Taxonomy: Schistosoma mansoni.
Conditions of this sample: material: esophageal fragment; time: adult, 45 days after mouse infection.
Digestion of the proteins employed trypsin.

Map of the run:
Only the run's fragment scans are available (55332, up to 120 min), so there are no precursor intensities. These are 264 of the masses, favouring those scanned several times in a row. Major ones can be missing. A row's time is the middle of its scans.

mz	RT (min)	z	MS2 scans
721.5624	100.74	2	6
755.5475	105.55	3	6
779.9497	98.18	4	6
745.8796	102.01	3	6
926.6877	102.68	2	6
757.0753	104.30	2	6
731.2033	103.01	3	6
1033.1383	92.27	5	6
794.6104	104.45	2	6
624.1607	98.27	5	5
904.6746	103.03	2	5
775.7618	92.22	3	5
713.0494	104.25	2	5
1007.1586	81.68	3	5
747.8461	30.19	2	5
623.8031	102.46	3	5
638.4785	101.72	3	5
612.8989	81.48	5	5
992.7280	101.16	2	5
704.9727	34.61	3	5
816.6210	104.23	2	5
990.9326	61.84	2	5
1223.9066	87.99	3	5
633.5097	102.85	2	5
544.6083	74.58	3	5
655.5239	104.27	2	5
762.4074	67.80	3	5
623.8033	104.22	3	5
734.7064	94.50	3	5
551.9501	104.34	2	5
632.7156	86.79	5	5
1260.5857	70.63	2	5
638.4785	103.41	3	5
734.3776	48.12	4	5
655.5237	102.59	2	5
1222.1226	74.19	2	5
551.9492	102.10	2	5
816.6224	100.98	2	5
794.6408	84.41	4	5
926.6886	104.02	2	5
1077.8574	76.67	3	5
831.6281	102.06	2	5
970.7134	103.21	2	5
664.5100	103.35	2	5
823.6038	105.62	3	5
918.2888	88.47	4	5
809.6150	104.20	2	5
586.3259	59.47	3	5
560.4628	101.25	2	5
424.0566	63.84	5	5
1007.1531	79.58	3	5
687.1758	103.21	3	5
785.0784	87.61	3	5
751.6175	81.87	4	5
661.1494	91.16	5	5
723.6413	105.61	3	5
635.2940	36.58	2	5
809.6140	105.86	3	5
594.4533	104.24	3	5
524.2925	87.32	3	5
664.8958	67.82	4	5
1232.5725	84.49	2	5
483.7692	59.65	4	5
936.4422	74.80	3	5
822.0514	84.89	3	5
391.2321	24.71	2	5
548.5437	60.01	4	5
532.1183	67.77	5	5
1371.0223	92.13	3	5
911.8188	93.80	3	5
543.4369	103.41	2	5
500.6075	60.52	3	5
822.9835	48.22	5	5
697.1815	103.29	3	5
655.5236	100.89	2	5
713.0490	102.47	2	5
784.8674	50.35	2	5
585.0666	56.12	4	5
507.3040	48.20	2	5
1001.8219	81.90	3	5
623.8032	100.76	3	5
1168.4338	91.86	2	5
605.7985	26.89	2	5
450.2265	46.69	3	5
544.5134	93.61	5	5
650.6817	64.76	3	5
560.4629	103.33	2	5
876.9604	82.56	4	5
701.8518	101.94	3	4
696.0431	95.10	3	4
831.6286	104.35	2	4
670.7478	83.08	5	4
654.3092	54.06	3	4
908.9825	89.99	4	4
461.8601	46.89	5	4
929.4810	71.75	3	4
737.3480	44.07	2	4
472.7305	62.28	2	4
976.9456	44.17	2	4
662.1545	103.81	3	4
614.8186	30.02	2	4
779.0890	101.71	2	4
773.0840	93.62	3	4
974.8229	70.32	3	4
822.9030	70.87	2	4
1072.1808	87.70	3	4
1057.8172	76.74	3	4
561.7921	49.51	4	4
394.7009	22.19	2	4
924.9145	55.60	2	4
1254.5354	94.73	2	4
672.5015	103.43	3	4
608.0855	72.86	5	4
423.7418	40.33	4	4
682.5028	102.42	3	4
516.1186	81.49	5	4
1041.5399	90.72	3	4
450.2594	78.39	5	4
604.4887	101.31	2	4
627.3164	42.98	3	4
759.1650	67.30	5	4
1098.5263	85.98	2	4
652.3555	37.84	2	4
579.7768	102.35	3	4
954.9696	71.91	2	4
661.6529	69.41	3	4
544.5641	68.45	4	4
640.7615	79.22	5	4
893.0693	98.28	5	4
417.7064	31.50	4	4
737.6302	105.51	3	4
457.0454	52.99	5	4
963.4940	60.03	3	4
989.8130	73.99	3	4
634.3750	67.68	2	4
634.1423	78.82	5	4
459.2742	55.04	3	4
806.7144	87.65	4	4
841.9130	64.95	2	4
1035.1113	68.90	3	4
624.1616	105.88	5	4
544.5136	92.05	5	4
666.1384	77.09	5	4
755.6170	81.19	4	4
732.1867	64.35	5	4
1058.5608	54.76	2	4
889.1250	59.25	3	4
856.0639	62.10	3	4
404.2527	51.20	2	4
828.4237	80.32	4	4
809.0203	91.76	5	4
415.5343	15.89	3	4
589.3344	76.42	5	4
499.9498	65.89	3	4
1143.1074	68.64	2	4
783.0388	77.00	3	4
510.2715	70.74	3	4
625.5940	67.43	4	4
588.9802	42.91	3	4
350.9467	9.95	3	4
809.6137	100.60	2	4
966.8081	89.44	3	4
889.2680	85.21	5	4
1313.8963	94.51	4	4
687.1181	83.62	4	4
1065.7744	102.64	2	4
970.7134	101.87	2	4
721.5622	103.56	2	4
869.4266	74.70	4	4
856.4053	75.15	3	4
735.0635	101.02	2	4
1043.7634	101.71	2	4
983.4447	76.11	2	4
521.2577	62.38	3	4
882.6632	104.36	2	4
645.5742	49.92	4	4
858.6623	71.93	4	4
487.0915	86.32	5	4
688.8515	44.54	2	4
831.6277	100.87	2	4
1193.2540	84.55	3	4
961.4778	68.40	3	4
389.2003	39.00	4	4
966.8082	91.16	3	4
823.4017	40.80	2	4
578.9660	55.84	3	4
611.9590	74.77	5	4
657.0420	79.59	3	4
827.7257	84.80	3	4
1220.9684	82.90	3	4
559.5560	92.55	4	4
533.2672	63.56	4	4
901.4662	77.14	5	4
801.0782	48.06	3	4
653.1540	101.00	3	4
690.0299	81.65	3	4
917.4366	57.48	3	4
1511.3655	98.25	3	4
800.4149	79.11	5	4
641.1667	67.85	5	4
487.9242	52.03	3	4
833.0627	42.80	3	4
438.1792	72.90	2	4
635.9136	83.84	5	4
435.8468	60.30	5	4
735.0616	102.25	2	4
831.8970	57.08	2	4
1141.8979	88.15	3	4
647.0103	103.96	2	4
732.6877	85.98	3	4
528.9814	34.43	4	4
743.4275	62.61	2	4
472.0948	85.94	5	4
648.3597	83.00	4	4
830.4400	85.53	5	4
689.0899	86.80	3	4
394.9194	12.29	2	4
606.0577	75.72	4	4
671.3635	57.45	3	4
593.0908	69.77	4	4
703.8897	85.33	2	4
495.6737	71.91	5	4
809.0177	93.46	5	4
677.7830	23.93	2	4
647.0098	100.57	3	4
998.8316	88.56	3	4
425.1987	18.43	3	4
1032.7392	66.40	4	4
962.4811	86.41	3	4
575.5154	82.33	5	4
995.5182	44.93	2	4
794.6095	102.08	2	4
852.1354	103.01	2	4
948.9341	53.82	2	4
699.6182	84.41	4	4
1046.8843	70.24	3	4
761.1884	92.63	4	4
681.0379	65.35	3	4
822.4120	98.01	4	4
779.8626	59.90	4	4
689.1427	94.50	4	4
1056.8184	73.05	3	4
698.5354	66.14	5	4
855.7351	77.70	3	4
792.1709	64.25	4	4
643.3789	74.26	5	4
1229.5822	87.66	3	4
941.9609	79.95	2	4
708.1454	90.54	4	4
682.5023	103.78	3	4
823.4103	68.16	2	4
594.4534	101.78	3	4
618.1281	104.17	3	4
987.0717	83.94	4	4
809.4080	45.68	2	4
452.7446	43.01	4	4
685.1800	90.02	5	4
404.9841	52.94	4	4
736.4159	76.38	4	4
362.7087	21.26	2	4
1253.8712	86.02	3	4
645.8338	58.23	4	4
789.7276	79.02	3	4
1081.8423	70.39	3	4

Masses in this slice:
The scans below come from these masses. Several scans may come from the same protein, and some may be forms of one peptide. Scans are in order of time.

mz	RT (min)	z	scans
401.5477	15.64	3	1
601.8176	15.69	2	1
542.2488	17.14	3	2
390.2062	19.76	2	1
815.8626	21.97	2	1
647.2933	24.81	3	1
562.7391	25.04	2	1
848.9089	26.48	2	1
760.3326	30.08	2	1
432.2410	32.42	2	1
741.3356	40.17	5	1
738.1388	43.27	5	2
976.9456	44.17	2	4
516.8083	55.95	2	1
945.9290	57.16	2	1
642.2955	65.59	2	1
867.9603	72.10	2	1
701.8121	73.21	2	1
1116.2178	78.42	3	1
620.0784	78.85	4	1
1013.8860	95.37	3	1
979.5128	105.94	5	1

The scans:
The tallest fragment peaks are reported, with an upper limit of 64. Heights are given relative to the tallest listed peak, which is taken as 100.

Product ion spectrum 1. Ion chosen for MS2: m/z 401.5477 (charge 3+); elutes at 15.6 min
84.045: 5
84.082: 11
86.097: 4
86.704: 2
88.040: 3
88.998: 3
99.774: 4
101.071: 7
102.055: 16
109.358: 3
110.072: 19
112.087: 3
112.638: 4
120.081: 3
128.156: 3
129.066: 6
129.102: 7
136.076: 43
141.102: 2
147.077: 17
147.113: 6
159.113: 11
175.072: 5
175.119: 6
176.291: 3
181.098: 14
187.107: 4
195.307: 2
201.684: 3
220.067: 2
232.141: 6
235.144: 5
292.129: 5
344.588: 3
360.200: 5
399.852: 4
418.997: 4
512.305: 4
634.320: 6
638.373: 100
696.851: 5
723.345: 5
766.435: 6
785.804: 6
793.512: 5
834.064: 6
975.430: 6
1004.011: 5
Peptide: SSVYQPTHKR
Confidence: 0.90
Other contenders: none close
From: phospholipase A2 (A0A5K4FAR8)
Matched peaks: [(84.05, "Imm-Q-NH3"), (84.08, "Imm-K-NH3"), (101.07, "Imm-Q"), (110.07, "Imm-H"), (112.09, "Imm-R-NH3"), (136.08, "Imm-Y"), (147.08, "a2"), (159.11, "internal SV-CO"), (175.07, "b2"), (175.12, "y1"), (187.11, "internal SV"), (292.13, "internal YQ"), (638.37, "y5"), (766.44, "y6")]

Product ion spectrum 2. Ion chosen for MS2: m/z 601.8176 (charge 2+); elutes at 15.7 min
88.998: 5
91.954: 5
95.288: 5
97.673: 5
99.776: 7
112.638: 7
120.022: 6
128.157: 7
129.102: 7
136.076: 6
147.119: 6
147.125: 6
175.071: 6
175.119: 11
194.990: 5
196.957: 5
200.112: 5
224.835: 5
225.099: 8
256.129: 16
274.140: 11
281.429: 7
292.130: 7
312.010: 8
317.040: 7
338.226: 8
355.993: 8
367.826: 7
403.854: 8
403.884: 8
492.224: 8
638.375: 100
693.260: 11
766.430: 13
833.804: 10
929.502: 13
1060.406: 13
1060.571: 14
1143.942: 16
The same neutral mass as scan 1, at another charge and at about the same time. The peaks in common include scan 1's b2, y1, y5 and y6.
Peptide: SSVYQPTHKR
Confidence: 0.99
Other contenders: none close
From: phospholipase A2 (A0A5K4FAR8)
Matched peaks: [(136.08, "Imm-Y"), (175.07, "b2"), (175.12, "y1"), (256.13, "b3-H2O"), (274.14, "b3"), (292.13, "internal YQ"), (638.38, "y5"), (766.43, "y6"), (929.50, "y7")]

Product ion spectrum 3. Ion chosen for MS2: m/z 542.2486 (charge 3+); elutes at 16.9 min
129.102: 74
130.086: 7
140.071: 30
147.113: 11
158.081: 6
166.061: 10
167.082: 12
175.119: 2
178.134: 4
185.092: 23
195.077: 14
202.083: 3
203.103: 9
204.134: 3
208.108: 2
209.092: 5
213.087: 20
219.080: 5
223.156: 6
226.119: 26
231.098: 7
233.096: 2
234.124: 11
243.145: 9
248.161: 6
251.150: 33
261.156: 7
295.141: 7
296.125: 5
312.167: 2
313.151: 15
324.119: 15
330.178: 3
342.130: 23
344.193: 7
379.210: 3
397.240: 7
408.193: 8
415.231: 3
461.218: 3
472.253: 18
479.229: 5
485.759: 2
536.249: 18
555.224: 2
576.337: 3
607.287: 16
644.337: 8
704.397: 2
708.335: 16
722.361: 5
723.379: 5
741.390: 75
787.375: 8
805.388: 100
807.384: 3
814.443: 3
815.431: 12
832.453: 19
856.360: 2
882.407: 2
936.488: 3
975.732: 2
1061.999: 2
Peptide: ETEMSNKPTAGAM(+15.99)GGK
Confidence: 0.99
Other contenders: none close
From: Putative crp1/csrp1/crip1 (G4VJG3)
Matched peaks: [(129.10, "y1-H2O"), (130.09, "y1-NH3"), (147.11, "y1"), (203.10, "a2"), (204.13, "y2"), (213.09, "b2-H2O"), (231.10, "b2"), (243.15, "y3-H2O"), (261.16, "y3"), (312.17, "internal SNK-H2O"), (330.18, "internal SNK"), (342.13, "b3-H2O"), (344.19, "y4-CH4SO"), (408.19, "y4"), (415.23, "y5-CH4SO"), (461.22, "internal MSNK"), (472.25, "y6-CH4SO"), (479.23, "y5"), (536.25, "y6"), (607.29, "y7"), (644.34, "y8-CH4SO"), (708.34, "y8"), (741.39, "y9-CH4SO"), (787.38, "y9-H2O"), (805.39, "y9")]

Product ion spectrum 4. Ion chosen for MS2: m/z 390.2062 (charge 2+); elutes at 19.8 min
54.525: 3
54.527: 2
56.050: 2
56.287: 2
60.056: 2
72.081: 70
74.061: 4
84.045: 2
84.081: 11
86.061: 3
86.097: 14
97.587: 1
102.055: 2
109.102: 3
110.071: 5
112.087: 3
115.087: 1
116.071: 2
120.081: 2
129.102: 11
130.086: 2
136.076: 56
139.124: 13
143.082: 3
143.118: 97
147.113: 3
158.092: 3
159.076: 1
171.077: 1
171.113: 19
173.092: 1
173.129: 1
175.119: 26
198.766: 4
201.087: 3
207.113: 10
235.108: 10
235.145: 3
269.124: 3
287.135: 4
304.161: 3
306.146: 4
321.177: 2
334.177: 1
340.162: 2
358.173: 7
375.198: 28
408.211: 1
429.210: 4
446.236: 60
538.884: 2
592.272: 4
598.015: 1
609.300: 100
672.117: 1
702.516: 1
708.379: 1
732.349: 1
Peptide: AVYAAER
Confidence: 0.99
Other contenders: none close
From: Putative crp1/csrp1/crip1 (G4VJG3)
Matched peaks: [(72.08, "Imm-V"), (84.05, "Imm-E-H2O"), (102.06, "Imm-E"), (112.09, "Imm-R-NH3"), (115.09, "internal AA-CO"), (136.08, "Imm-Y"), (143.08, "internal AA"), (143.12, "a2"), (158.09, "y1-NH3"), (171.11, "b2"), (173.09, "internal AE-CO"), (175.12, "y1"), (201.09, "internal AE"), (207.11, "internal YA-CO"), (235.11, "internal YA"), (287.14, "y2-NH3"), (304.16, "y2"), (306.15, "internal YAA"), (334.18, "b3"), (358.17, "y3-NH3"), (375.20, "y3"), (429.21, "y4-NH3"), (446.24, "y4"), (592.27, "y5-NH3"), (609.30, "y5")]

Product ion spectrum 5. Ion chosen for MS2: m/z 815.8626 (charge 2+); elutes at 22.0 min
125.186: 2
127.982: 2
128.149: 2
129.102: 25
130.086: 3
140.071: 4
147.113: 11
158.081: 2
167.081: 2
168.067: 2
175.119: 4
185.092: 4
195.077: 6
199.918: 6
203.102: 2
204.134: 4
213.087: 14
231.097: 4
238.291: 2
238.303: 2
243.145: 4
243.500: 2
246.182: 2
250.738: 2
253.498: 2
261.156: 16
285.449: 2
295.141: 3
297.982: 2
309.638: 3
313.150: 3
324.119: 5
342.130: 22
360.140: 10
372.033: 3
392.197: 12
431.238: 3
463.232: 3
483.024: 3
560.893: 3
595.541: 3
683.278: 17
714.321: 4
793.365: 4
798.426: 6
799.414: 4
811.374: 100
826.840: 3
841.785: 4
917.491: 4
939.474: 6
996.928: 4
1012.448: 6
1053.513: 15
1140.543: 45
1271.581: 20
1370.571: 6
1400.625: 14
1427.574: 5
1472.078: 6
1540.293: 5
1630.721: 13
Peptide: unassigned

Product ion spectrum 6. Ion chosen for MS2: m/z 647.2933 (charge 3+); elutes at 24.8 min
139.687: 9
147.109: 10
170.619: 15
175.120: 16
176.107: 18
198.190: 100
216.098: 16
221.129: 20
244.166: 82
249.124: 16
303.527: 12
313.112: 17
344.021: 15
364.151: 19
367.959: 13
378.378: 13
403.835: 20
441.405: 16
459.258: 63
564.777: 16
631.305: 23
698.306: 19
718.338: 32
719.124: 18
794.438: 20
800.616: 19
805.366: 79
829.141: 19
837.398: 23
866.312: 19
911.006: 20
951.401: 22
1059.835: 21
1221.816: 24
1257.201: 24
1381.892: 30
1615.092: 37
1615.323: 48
Peptide: FTDVTNNSQQSSGDTNPK
Confidence: 0.90
Other contenders: none close
From: phospholipase A2 (A0A5K4FAR8)
Matched peaks: [(221.13, "a2"), (244.17, "y2"), (249.12, "b2"), (364.15, "b3"), (459.26, "y4"), (631.31, "y6"), (718.34, "y7"), (805.37, "y8")]

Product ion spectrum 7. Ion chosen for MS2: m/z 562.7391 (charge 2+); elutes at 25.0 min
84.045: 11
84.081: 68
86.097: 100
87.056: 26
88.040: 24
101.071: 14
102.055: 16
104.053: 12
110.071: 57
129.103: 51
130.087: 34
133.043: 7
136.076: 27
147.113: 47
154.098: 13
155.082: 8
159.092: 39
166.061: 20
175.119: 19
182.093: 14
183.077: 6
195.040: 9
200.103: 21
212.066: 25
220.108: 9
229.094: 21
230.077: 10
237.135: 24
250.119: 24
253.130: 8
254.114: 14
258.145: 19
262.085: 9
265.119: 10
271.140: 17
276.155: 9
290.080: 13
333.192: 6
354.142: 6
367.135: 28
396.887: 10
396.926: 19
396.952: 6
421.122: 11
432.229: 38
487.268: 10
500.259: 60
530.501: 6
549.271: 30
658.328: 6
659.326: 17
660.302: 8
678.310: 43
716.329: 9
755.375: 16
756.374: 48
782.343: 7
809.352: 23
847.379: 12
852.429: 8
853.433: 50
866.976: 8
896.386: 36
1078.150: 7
Peptide: NNSMEC(+57.02)IEK
Confidence: 0.99
Other contenders: none close
From: phospholipase A2 (A0A5K4FAR8)
Matched peaks: [(84.05, "Imm-E-H2O"), (84.08, "Imm-K-NH3"), (86.10, "Imm-L/I"), (87.06, "a1"), (102.06, "Imm-E"), (104.05, "Imm-M"), (129.10, "y1-H2O"), (130.09, "y1-NH3"), (133.04, "Imm-C(cam)"), (147.11, "y1"), (212.07, "b2-NH3"), (229.09, "b2"), (258.15, "y2-H2O"), (276.16, "y2"), (421.12, "internal MEC(+57.02)"), (549.27, "y4"), (660.30, "y5-H2O"), (678.31, "y5"), (809.35, "y6"), (896.39, "y7")]
Probably mixed in: QAAPPPEPGMK (2+), giving b2 200.10, b3 271.14, y4 432.23, y7 755.38, y8 852.43

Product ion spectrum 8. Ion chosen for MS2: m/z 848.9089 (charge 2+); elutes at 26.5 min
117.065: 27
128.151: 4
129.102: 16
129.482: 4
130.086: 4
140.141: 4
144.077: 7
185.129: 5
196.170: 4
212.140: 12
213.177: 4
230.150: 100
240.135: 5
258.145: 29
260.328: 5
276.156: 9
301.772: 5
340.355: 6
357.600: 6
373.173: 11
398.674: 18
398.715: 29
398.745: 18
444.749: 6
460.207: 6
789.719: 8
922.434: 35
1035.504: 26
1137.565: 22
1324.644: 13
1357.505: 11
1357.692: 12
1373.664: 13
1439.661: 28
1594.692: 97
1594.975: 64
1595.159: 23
Peptide: (+57.02)-SLDSTTLC(+57.02)TQKEEK
Confidence: 0.35
Other contenders: none of these (0.65)
From: Putative crp1/csrp1/crip1 (G4VJG3), if the peptide is right
Matched peaks: [(117.07, "a1"), (129.10, "y1-H2O"), (130.09, "y1-NH3"), (230.15, "a2"), (240.14, "b2-H2O"), (258.15, "b2"), (276.16, "y2"), (373.17, "b3"), (460.21, "b4"), (922.43, "y7"), (1324.64, "y11"), (1439.66, "y12")]

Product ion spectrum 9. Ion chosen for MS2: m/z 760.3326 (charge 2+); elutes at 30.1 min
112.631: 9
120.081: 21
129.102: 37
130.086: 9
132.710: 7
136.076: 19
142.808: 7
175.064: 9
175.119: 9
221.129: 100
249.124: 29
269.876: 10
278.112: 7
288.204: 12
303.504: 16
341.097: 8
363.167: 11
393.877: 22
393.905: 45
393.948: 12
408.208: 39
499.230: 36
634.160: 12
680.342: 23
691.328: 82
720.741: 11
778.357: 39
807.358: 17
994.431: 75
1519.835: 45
Peptide: TFNYSESPGESSSK
Confidence: 0.90
Other contenders: none close
From: SH3_10 domain-containing protein (A0A3Q0KKS5)
Matched peaks: [(120.08, "Imm-F"), (129.10, "y1-H2O"), (130.09, "y1-NH3"), (136.08, "Imm-Y"), (221.13, "a2"), (249.12, "b2"), (278.11, "internal NY"), (363.17, "b3"), (408.21, "y4"), (691.33, "y7"), (778.36, "y8"), (994.43, "y10")]

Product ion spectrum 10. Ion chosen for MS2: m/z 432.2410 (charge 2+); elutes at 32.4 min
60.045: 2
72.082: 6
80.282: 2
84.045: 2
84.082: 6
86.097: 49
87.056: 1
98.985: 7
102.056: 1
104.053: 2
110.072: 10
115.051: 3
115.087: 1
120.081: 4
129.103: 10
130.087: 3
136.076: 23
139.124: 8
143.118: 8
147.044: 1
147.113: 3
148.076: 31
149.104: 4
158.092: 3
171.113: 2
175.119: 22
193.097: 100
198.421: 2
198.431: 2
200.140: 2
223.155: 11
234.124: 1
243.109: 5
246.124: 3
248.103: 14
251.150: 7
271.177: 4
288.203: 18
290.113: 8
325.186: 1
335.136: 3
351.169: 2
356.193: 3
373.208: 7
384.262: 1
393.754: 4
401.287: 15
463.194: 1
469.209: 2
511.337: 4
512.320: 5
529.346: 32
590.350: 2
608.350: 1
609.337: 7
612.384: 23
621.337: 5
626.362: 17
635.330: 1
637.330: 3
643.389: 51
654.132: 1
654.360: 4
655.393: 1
Peptide: NQGYIIR
Confidence: 0.90
Other contenders: none close
From: EF-hand domain-containing protein (A0A5K4FDT6)
Matched peaks: [(84.05, "Imm-Q-NH3"), (86.10, "Imm-L/I"), (87.06, "a1"), (136.08, "Imm-Y"), (158.09, "y1-NH3"), (175.12, "y1"), (243.11, "b2"), (271.18, "y2-NH3"), (288.20, "y2"), (384.26, "y3-NH3"), (401.29, "y3"), (463.19, "b4")]

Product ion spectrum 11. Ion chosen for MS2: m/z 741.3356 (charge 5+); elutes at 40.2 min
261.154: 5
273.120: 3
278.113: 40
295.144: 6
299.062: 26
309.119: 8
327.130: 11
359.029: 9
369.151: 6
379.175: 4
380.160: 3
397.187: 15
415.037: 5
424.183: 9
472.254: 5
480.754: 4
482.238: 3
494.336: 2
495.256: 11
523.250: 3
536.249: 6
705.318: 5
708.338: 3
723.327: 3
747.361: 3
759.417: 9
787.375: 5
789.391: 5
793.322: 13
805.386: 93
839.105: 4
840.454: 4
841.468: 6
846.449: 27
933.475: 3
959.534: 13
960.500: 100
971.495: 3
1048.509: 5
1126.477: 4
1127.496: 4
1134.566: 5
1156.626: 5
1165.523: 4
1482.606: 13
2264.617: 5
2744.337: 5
Relative to scan 3, the neutral mass is about 2077.92 Da heavier. Shared peaks include that scan's y3, y6, y8 and y9.
Peptide: GYGFGGGSGALNMDTGTHVGNKETEMSNKPTAGAM(+15.99)GGK
Confidence: 0.60
Other contenders: none of these (0.40)
From: Putative crp1/csrp1/crip1 (G4VJG3), if the peptide is right
Matched peaks: [(261.15, "y3"), (273.12, "internal GSGA"), (278.11, "b3"), (472.25, "y6-CH4SO"), (536.25, "y6"), (708.34, "y8"), (787.38, "y9-H2O"), (793.32, "b10-H2O"), (805.39, "y9"), (933.48, "y10"), (1134.57, "y12")]

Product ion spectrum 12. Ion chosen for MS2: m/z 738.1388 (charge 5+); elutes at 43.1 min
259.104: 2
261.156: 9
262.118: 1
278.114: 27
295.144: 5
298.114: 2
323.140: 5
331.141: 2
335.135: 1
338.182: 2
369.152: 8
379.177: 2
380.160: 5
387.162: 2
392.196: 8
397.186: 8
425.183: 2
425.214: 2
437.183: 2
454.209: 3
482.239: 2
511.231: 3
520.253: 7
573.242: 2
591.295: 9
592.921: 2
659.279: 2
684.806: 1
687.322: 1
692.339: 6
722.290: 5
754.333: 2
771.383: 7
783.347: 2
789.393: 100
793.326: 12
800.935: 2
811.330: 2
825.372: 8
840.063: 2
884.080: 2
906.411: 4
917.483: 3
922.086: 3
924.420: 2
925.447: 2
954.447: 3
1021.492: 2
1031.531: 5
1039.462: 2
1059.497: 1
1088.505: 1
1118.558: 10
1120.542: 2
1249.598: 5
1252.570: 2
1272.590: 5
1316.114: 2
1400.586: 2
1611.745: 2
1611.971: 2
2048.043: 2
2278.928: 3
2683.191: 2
Peptide: GYGFGGGSGALNMDTGTHVGNKETEMSNKPTAGAMGGK
Confidence: 0.90
Other contenders: none close
From: Putative crp1/csrp1/crip1 (G4VJG3)
Matched peaks: [(259.10, "internal GGGS"), (261.16, "y3"), (262.12, "internal GFG"), (278.11, "b3"), (331.14, "internal AGAM"), (338.18, "internal THV"), (392.20, "y4"), (397.19, "a4"), (425.18, "b4"), (520.25, "y6"), (591.30, "y7"), (692.34, "y8"), (722.29, "b9-H2O"), (771.38, "y9-H2O"), (783.35, "a10"), (789.39, "y9"), (793.33, "b10-H2O"), (811.33, "b10"), (840.06, "y25 3+"), (906.41, "b11-H2O"), (917.48, "y10"), (924.42, "b11"), (954.45, "y19 2+"), (1031.53, "y11"), (1118.56, "y12"), (1249.60, "y13"), (1316.11, "y26-H2O 2+")]

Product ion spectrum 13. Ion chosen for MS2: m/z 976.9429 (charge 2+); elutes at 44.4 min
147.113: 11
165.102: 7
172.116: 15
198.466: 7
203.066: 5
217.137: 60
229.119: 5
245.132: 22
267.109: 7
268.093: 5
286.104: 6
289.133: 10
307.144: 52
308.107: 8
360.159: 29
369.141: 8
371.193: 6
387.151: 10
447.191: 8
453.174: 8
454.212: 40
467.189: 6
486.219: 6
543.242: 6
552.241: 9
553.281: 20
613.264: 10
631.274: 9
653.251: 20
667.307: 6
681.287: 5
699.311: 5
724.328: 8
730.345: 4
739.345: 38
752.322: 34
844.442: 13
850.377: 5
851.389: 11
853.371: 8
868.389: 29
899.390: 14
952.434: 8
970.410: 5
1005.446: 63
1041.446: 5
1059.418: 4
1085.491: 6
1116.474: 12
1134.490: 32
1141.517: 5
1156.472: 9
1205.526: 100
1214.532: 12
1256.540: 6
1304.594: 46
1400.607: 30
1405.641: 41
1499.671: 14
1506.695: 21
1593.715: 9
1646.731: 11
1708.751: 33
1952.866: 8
Peptide: MLDSTTVAEHEGEVFC(+57.02)K
Confidence: 0.99
Other contenders: none close
From: Putative crp1/csrp1/crip1 (G4VJG3)
Matched peaks: [(147.11, "y1"), (203.07, "internal DS"), (217.14, "a2"), (229.12, "internal LD"), (245.13, "b2"), (267.11, "internal EH"), (289.13, "y2-H2O"), (307.14, "y2"), (308.11, "internal FC(+57.02)"), (360.16, "b3"), (447.19, "b4"), (453.17, "internal EHEG"), (454.21, "y3"), (467.19, "internal AEHE"), (553.28, "y4"), (631.27, "b6-H2O"), (730.35, "b7-H2O"), (739.35, "y6"), (850.38, "y7-H2O"), (868.39, "y7"), (1005.45, "y8"), (1085.49, "b10"), (1116.47, "y9-H2O"), (1134.49, "y9"), (1205.53, "y10"), (1214.53, "b11"), (1304.59, "y11"), (1400.61, "b13"), (1405.64, "y12"), (1499.67, "b14"), (1506.70, "y13"), (1593.72, "y14"), (1646.73, "b15"), (1708.75, "y15"), (1952.87, "parent")]

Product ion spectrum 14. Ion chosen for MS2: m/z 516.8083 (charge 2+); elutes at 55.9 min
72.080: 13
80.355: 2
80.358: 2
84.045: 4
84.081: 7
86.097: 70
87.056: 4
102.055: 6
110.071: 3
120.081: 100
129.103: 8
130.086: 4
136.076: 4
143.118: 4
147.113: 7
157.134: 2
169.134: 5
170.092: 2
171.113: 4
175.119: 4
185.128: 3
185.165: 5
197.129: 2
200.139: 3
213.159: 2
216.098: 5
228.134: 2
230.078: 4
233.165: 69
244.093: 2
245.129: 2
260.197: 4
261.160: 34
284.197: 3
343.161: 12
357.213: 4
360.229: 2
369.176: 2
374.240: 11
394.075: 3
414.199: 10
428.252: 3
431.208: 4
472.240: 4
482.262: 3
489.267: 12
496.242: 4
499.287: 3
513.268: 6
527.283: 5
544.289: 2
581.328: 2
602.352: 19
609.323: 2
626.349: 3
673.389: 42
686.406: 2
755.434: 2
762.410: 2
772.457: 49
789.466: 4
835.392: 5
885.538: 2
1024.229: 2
Peptide: FLVALDNIK
Confidence: 0.99
Other contenders: none close
From: phospholipase A2 (A0A5K4FAR8)
Matched peaks: [(72.08, "Imm-V"), (84.08, "Imm-K-NH3"), (86.10, "Imm-L/I"), (87.06, "Imm-N"), (120.08, "Imm-F"), (129.10, "y1-H2O"), (130.09, "y1-NH3"), (143.12, "internal VA-CO"), (147.11, "y1"), (157.13, "internal AL-CO"), (171.11, "internal VA"), (185.13, "internal AL"), (185.17, "internal LV-CO"), (200.14, "internal NI-CO"), (213.16, "internal LV"), (228.13, "internal NI"), (230.08, "internal DN"), (233.17, "a2"), (260.20, "y2"), (261.16, "b2"), (284.20, "internal LVA"), (343.16, "internal LDN"), (357.21, "y3-NH3"), (360.23, "b3"), (374.24, "y3"), (414.20, "internal ALDN"), (472.24, "y4-NH3"), (489.27, "y4"), (602.35, "y5"), (673.39, "y6"), (755.43, "y7-NH3"), (772.46, "y7"), (885.54, "y8")]

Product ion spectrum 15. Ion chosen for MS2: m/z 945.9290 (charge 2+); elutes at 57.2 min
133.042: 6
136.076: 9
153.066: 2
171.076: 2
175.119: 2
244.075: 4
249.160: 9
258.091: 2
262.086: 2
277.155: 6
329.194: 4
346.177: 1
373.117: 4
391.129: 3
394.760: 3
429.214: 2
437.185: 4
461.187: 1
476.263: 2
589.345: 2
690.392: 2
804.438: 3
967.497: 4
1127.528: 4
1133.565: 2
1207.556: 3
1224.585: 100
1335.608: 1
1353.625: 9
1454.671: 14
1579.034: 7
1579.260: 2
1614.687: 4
Peptide: LYC(+57.02)TEPC(+57.02)YNTLFGPR
Confidence: 0.99
Other contenders: none close
From: Cysteine-rich protein 1 (A0A5K4F9B5)
Matched peaks: [(133.04, "Imm-C(cam)"), (136.08, "Imm-Y"), (175.12, "y1"), (244.08, "internal C(+57.02)T-H2O"), (249.16, "a2"), (258.09, "internal PC(+57.02)"), (262.09, "internal C(+57.02)T"), (277.16, "b2"), (329.19, "y3"), (373.12, "internal C(+57.02)TE-H2O"), (391.13, "internal C(+57.02)TE"), (437.19, "b3"), (476.26, "y4"), (589.35, "y5"), (690.39, "y6"), (804.44, "y7"), (967.50, "y8"), (1127.53, "y9"), (1207.56, "y10-NH3"), (1224.59, "y10"), (1335.61, "y11-H2O"), (1353.63, "y11"), (1454.67, "y12"), (1614.69, "y13")]

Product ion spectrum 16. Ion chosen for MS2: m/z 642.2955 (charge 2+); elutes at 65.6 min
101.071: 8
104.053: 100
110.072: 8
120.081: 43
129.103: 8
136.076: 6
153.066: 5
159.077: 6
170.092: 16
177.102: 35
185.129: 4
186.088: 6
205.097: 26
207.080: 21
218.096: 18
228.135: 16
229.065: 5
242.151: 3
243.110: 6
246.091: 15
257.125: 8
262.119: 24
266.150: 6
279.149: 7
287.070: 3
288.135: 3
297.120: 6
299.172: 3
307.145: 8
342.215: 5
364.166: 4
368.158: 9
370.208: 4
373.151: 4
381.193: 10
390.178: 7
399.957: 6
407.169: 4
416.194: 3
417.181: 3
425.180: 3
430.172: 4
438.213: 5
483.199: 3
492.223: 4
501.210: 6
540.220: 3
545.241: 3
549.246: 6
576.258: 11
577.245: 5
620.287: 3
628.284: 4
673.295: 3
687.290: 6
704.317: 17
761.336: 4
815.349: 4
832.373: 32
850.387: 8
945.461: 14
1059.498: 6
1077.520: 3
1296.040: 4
Peptide: GFGFGQGAGALNMG
Confidence: 0.90
Other contenders: none close
From: Putative crp1/csrp1/crip1 (G4VJG3)
Matched peaks: [(101.07, "Imm-Q"), (104.05, "Imm-M"), (120.08, "Imm-F"), (177.10, "a2"), (185.13, "internal AL"), (186.09, "internal GQ"), (205.10, "b2"), (207.08, "y2"), (218.10, "internal NM-CO"), (228.14, "internal LN"), (242.15, "internal GAL"), (243.11, "internal GQG"), (246.09, "internal NM"), (257.13, "internal QGA"), (262.12, "b3"), (299.17, "internal ALN"), (390.18, "internal GFGQ"), (416.19, "y4-H2O"), (417.18, "y4-NH3"), (545.24, "y6-NH3"), (576.26, "b6-H2O"), (577.25, "b6-NH3"), (673.30, "y8-NH3"), (704.32, "b8-H2O"), (761.34, "b9-H2O"), (832.37, "b10-H2O"), (850.39, "b10"), (945.46, "b11-H2O"), (1059.50, "b12-H2O"), (1077.52, "b12")]

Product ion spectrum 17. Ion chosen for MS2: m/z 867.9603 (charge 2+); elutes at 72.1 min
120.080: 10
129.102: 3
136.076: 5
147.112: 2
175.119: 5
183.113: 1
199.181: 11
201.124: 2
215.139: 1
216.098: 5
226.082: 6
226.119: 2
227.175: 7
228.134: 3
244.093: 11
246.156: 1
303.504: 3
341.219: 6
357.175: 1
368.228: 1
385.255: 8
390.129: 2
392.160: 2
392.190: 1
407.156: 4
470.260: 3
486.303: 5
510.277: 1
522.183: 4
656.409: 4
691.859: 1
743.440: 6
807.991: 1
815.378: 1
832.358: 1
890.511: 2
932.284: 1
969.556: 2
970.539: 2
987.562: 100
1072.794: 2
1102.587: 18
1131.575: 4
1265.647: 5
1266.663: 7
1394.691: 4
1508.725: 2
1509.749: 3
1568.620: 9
Peptide: LLNEYDPFSGLTPLR
Confidence: 0.99
Other contenders: none close
From: phospholipase A2 (A0A5K4FAR8)
Matched peaks: [(120.08, "Imm-F"), (136.08, "Imm-Y"), (175.12, "y1"), (199.18, "a2"), (215.14, "internal LT"), (216.10, "internal NE-CO"), (226.08, "internal NE-H2O"), (227.18, "b2"), (228.13, "internal LN"), (244.09, "internal NE"), (341.22, "b3"), (357.18, "internal LNE"), (368.23, "y3-NH3"), (385.26, "y3"), (407.16, "internal NEY"), (470.26, "b4"), (486.30, "y4"), (522.18, "internal NEYD"), (656.41, "y6"), (743.44, "y7"), (890.51, "y8"), (969.56, "y9-H2O"), (970.54, "y9-NH3"), (987.56, "y9"), (1102.59, "y10"), (1265.65, "y11"), (1394.69, "y12"), (1508.73, "y13")]

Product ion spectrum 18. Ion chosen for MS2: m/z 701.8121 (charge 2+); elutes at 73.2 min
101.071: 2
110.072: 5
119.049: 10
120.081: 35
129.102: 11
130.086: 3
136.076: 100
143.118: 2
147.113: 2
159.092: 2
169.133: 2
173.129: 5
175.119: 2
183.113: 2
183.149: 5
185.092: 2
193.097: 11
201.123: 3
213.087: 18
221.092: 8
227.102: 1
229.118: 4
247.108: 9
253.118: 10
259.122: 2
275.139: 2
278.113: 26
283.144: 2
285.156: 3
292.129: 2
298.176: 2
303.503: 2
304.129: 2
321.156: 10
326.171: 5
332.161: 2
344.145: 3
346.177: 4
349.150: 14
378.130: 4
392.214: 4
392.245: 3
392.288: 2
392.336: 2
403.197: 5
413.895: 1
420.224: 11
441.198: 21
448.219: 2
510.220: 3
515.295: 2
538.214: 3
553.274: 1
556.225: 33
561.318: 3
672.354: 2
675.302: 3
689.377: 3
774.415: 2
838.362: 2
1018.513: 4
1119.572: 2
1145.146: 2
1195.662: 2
Peptide: GYGAVPDIDDFYA
Confidence: 0.90
Other contenders: none close
From: Cysteine-rich protein 1 (A0A5K4F9B5)
Matched peaks: [(120.08, "Imm-F"), (136.08, "Imm-Y"), (185.09, "internal PD-CO"), (193.10, "a2"), (201.12, "internal DI-CO"), (213.09, "internal PD"), (221.09, "b2"), (229.12, "internal DI"), (253.12, "y2"), (278.11, "b3"), (292.13, "internal YGA"), (321.16, "a4"), (326.17, "internal PDI"), (344.15, "internal DID"), (349.15, "b4"), (378.13, "internal DDF"), (420.22, "a5"), (441.20, "internal PDID"), (448.22, "b5"), (556.23, "internal PDIDD")]

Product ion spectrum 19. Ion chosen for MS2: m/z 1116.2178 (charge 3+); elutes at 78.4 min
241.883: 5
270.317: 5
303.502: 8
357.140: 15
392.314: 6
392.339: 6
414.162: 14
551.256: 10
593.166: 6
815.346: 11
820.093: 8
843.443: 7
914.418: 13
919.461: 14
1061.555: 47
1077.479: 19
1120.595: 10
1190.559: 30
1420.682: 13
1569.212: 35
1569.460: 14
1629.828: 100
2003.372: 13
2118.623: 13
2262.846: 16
Peptide: VANHFDMVYLPGSDGIPINGETVYAYSLFR picked at isotope +1
Confidence: 0.60
Other contenders: none of these (0.40)
From: phospholipase A2 (A0A5K4FAR8), if the peptide is right
Matched peaks: [(357.14, "internal PGSD"), (414.16, "internal PGSDG"), (815.35, "b7"), (914.42, "b8"), (919.46, "y7"), (1077.48, "b9"), (1190.56, "b10"), (1629.83, "y14")]

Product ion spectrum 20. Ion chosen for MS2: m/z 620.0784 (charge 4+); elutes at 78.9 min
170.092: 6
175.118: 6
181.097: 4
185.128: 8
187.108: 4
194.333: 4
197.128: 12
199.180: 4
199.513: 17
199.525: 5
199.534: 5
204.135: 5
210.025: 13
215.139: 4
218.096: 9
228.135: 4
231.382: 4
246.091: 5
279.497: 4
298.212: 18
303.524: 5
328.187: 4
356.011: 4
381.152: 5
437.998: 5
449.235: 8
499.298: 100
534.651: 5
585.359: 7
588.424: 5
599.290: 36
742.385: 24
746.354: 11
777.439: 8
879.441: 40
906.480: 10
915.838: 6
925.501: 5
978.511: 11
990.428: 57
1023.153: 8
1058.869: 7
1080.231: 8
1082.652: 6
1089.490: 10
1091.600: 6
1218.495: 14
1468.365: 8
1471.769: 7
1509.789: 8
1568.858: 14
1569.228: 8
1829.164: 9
Peptide: VRDNNFEDVLALLVHGADPNLR
Confidence: 0.90
Other contenders: none close
From: phospholipase A2 (A0A5K4FAR8)
Matched peaks: [(175.12, "y1"), (185.13, "internal LA"), (228.14, "internal NL"), (298.21, "internal LAL"), (328.19, "internal DVL"), (381.15, "internal HGAD"), (499.30, "y4"), (599.29, "b5"), (742.39, "y7"), (746.35, "b6"), (879.44, "y8"), (978.51, "y9"), (990.43, "b8"), (1089.49, "b9"), (1091.60, "y10")]

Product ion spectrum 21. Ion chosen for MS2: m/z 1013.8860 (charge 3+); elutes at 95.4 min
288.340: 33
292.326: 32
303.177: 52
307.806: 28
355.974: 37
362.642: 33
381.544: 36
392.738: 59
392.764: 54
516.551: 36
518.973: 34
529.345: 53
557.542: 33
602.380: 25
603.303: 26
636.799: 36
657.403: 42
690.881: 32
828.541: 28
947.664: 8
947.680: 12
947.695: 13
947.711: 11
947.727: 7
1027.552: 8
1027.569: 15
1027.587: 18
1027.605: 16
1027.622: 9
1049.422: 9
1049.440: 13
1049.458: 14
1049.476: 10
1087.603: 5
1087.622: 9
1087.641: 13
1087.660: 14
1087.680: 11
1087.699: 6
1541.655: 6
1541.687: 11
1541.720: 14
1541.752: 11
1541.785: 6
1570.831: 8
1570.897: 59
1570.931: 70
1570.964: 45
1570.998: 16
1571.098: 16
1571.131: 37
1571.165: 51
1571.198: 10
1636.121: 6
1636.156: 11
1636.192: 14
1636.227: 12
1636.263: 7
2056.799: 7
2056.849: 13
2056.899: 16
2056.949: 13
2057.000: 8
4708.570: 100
Peptide: FLDGGLISNNPTLDVLTEIQELQLLQR
Confidence: 0.60
Other contenders: none of these (0.40)
From: phospholipase A2 (A0A5K4FAR8), if the peptide is right
Matched peaks: [(303.18, "y2"), (529.35, "y4"), (657.40, "y5"), (1027.59, "y8")]

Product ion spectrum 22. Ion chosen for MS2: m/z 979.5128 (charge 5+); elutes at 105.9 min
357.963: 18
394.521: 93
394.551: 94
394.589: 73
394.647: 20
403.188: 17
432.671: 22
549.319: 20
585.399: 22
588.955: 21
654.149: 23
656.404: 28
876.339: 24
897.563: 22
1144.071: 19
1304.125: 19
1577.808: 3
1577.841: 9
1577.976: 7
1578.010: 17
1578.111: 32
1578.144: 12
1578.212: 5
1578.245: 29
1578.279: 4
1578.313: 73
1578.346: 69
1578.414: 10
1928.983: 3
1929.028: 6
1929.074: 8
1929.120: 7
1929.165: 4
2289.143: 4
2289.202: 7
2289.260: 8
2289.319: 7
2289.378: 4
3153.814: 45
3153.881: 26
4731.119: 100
Peptide: unassigned

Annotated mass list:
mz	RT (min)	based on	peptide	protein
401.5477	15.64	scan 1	SSVYQPTHKR	phospholipase A2 (A0A5K4FAR8)
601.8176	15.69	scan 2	SSVYQPTHKR	phospholipase A2 (A0A5K4FAR8)
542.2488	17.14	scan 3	ETEMSNKPTAGAM(+15.99)GGK	Putative crp1/csrp1/crip1 (G4VJG3)
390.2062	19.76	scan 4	AVYAAER	Putative crp1/csrp1/crip1 (G4VJG3)
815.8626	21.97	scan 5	unknown	-
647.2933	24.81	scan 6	FTDVTNNSQQSSGDTNPK	phospholipase A2 (A0A5K4FAR8)
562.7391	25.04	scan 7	NNSMEC(+57.02)IEK	phospholipase A2 (A0A5K4FAR8)
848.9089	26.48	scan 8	(+57.02)-SLDSTTLC(+57.02)TQKEEK (only a guess)	Putative crp1/csrp1/crip1 (G4VJG3), if the peptide is right
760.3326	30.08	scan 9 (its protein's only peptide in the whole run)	TFNYSESPGESSSK	SH3_10 domain-containing protein (A0A3Q0KKS5) (rests on one peptide)
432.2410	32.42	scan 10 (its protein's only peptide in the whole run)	NQGYIIR	EF-hand domain-containing protein (A0A5K4FDT6) (rests on one peptide)
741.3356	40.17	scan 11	GYGFGGGSGALNMDTGTHVGNKETEMSNKPTAGAM(+15.99)GGK (uncertain)	Putative crp1/csrp1/crip1 (G4VJG3), if the peptide is right
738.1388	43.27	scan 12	GYGFGGGSGALNMDTGTHVGNKETEMSNKPTAGAMGGK	Putative crp1/csrp1/crip1 (G4VJG3)
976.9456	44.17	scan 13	MLDSTTVAEHEGEVFC(+57.02)K	Putative crp1/csrp1/crip1 (G4VJG3)
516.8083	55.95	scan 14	FLVALDNIK	phospholipase A2 (A0A5K4FAR8)
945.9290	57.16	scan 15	LYC(+57.02)TEPC(+57.02)YNTLFGPR	Cysteine-rich protein 1 (A0A5K4F9B5)
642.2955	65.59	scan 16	GFGFGQGAGALNMG	Putative crp1/csrp1/crip1 (G4VJG3)
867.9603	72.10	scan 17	LLNEYDPFSGLTPLR	phospholipase A2 (A0A5K4FAR8)
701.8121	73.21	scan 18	GYGAVPDIDDFYA	Cysteine-rich protein 1 (A0A5K4F9B5)
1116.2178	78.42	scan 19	VANHFDMVYLPGSDGIPINGETVYAYSLFR picked at isotope +1 (uncertain)	phospholipase A2 (A0A5K4FAR8), if the peptide is right
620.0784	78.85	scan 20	VRDNNFEDVLALLVHGADPNLR	phospholipase A2 (A0A5K4FAR8)
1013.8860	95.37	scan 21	FLDGGLISNNPTLDVLTEIQELQLLQR (uncertain)	phospholipase A2 (A0A5K4FAR8), if the peptide is right
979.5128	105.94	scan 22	unknown	-

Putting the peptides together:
- Scans 1, 2, 6, 7, 14, 17 and 20: 6 peptides of phospholipase A2 (A0A5K4FAR8). These scans cover residues 157-171, 184-192, 245-253, 340-361, 598-615 and 872-881 of its 1129 residues. Scans 19 and 21 may belong here too.
- Scans 3, 4, 12, 13 and 16: 5 peptides of Putative crp1/csrp1/crip1 (G4VJG3). These scans cover residues 12-18, 39-55, 66-103 and 176-189 of its 189 residues. Scans 8 and 11 may belong here too.
- Scans 15 and 18: 2 peptides of Cysteine-rich protein 1 (A0A5K4F9B5). These scans cover residues 49-76 of its 76 residues.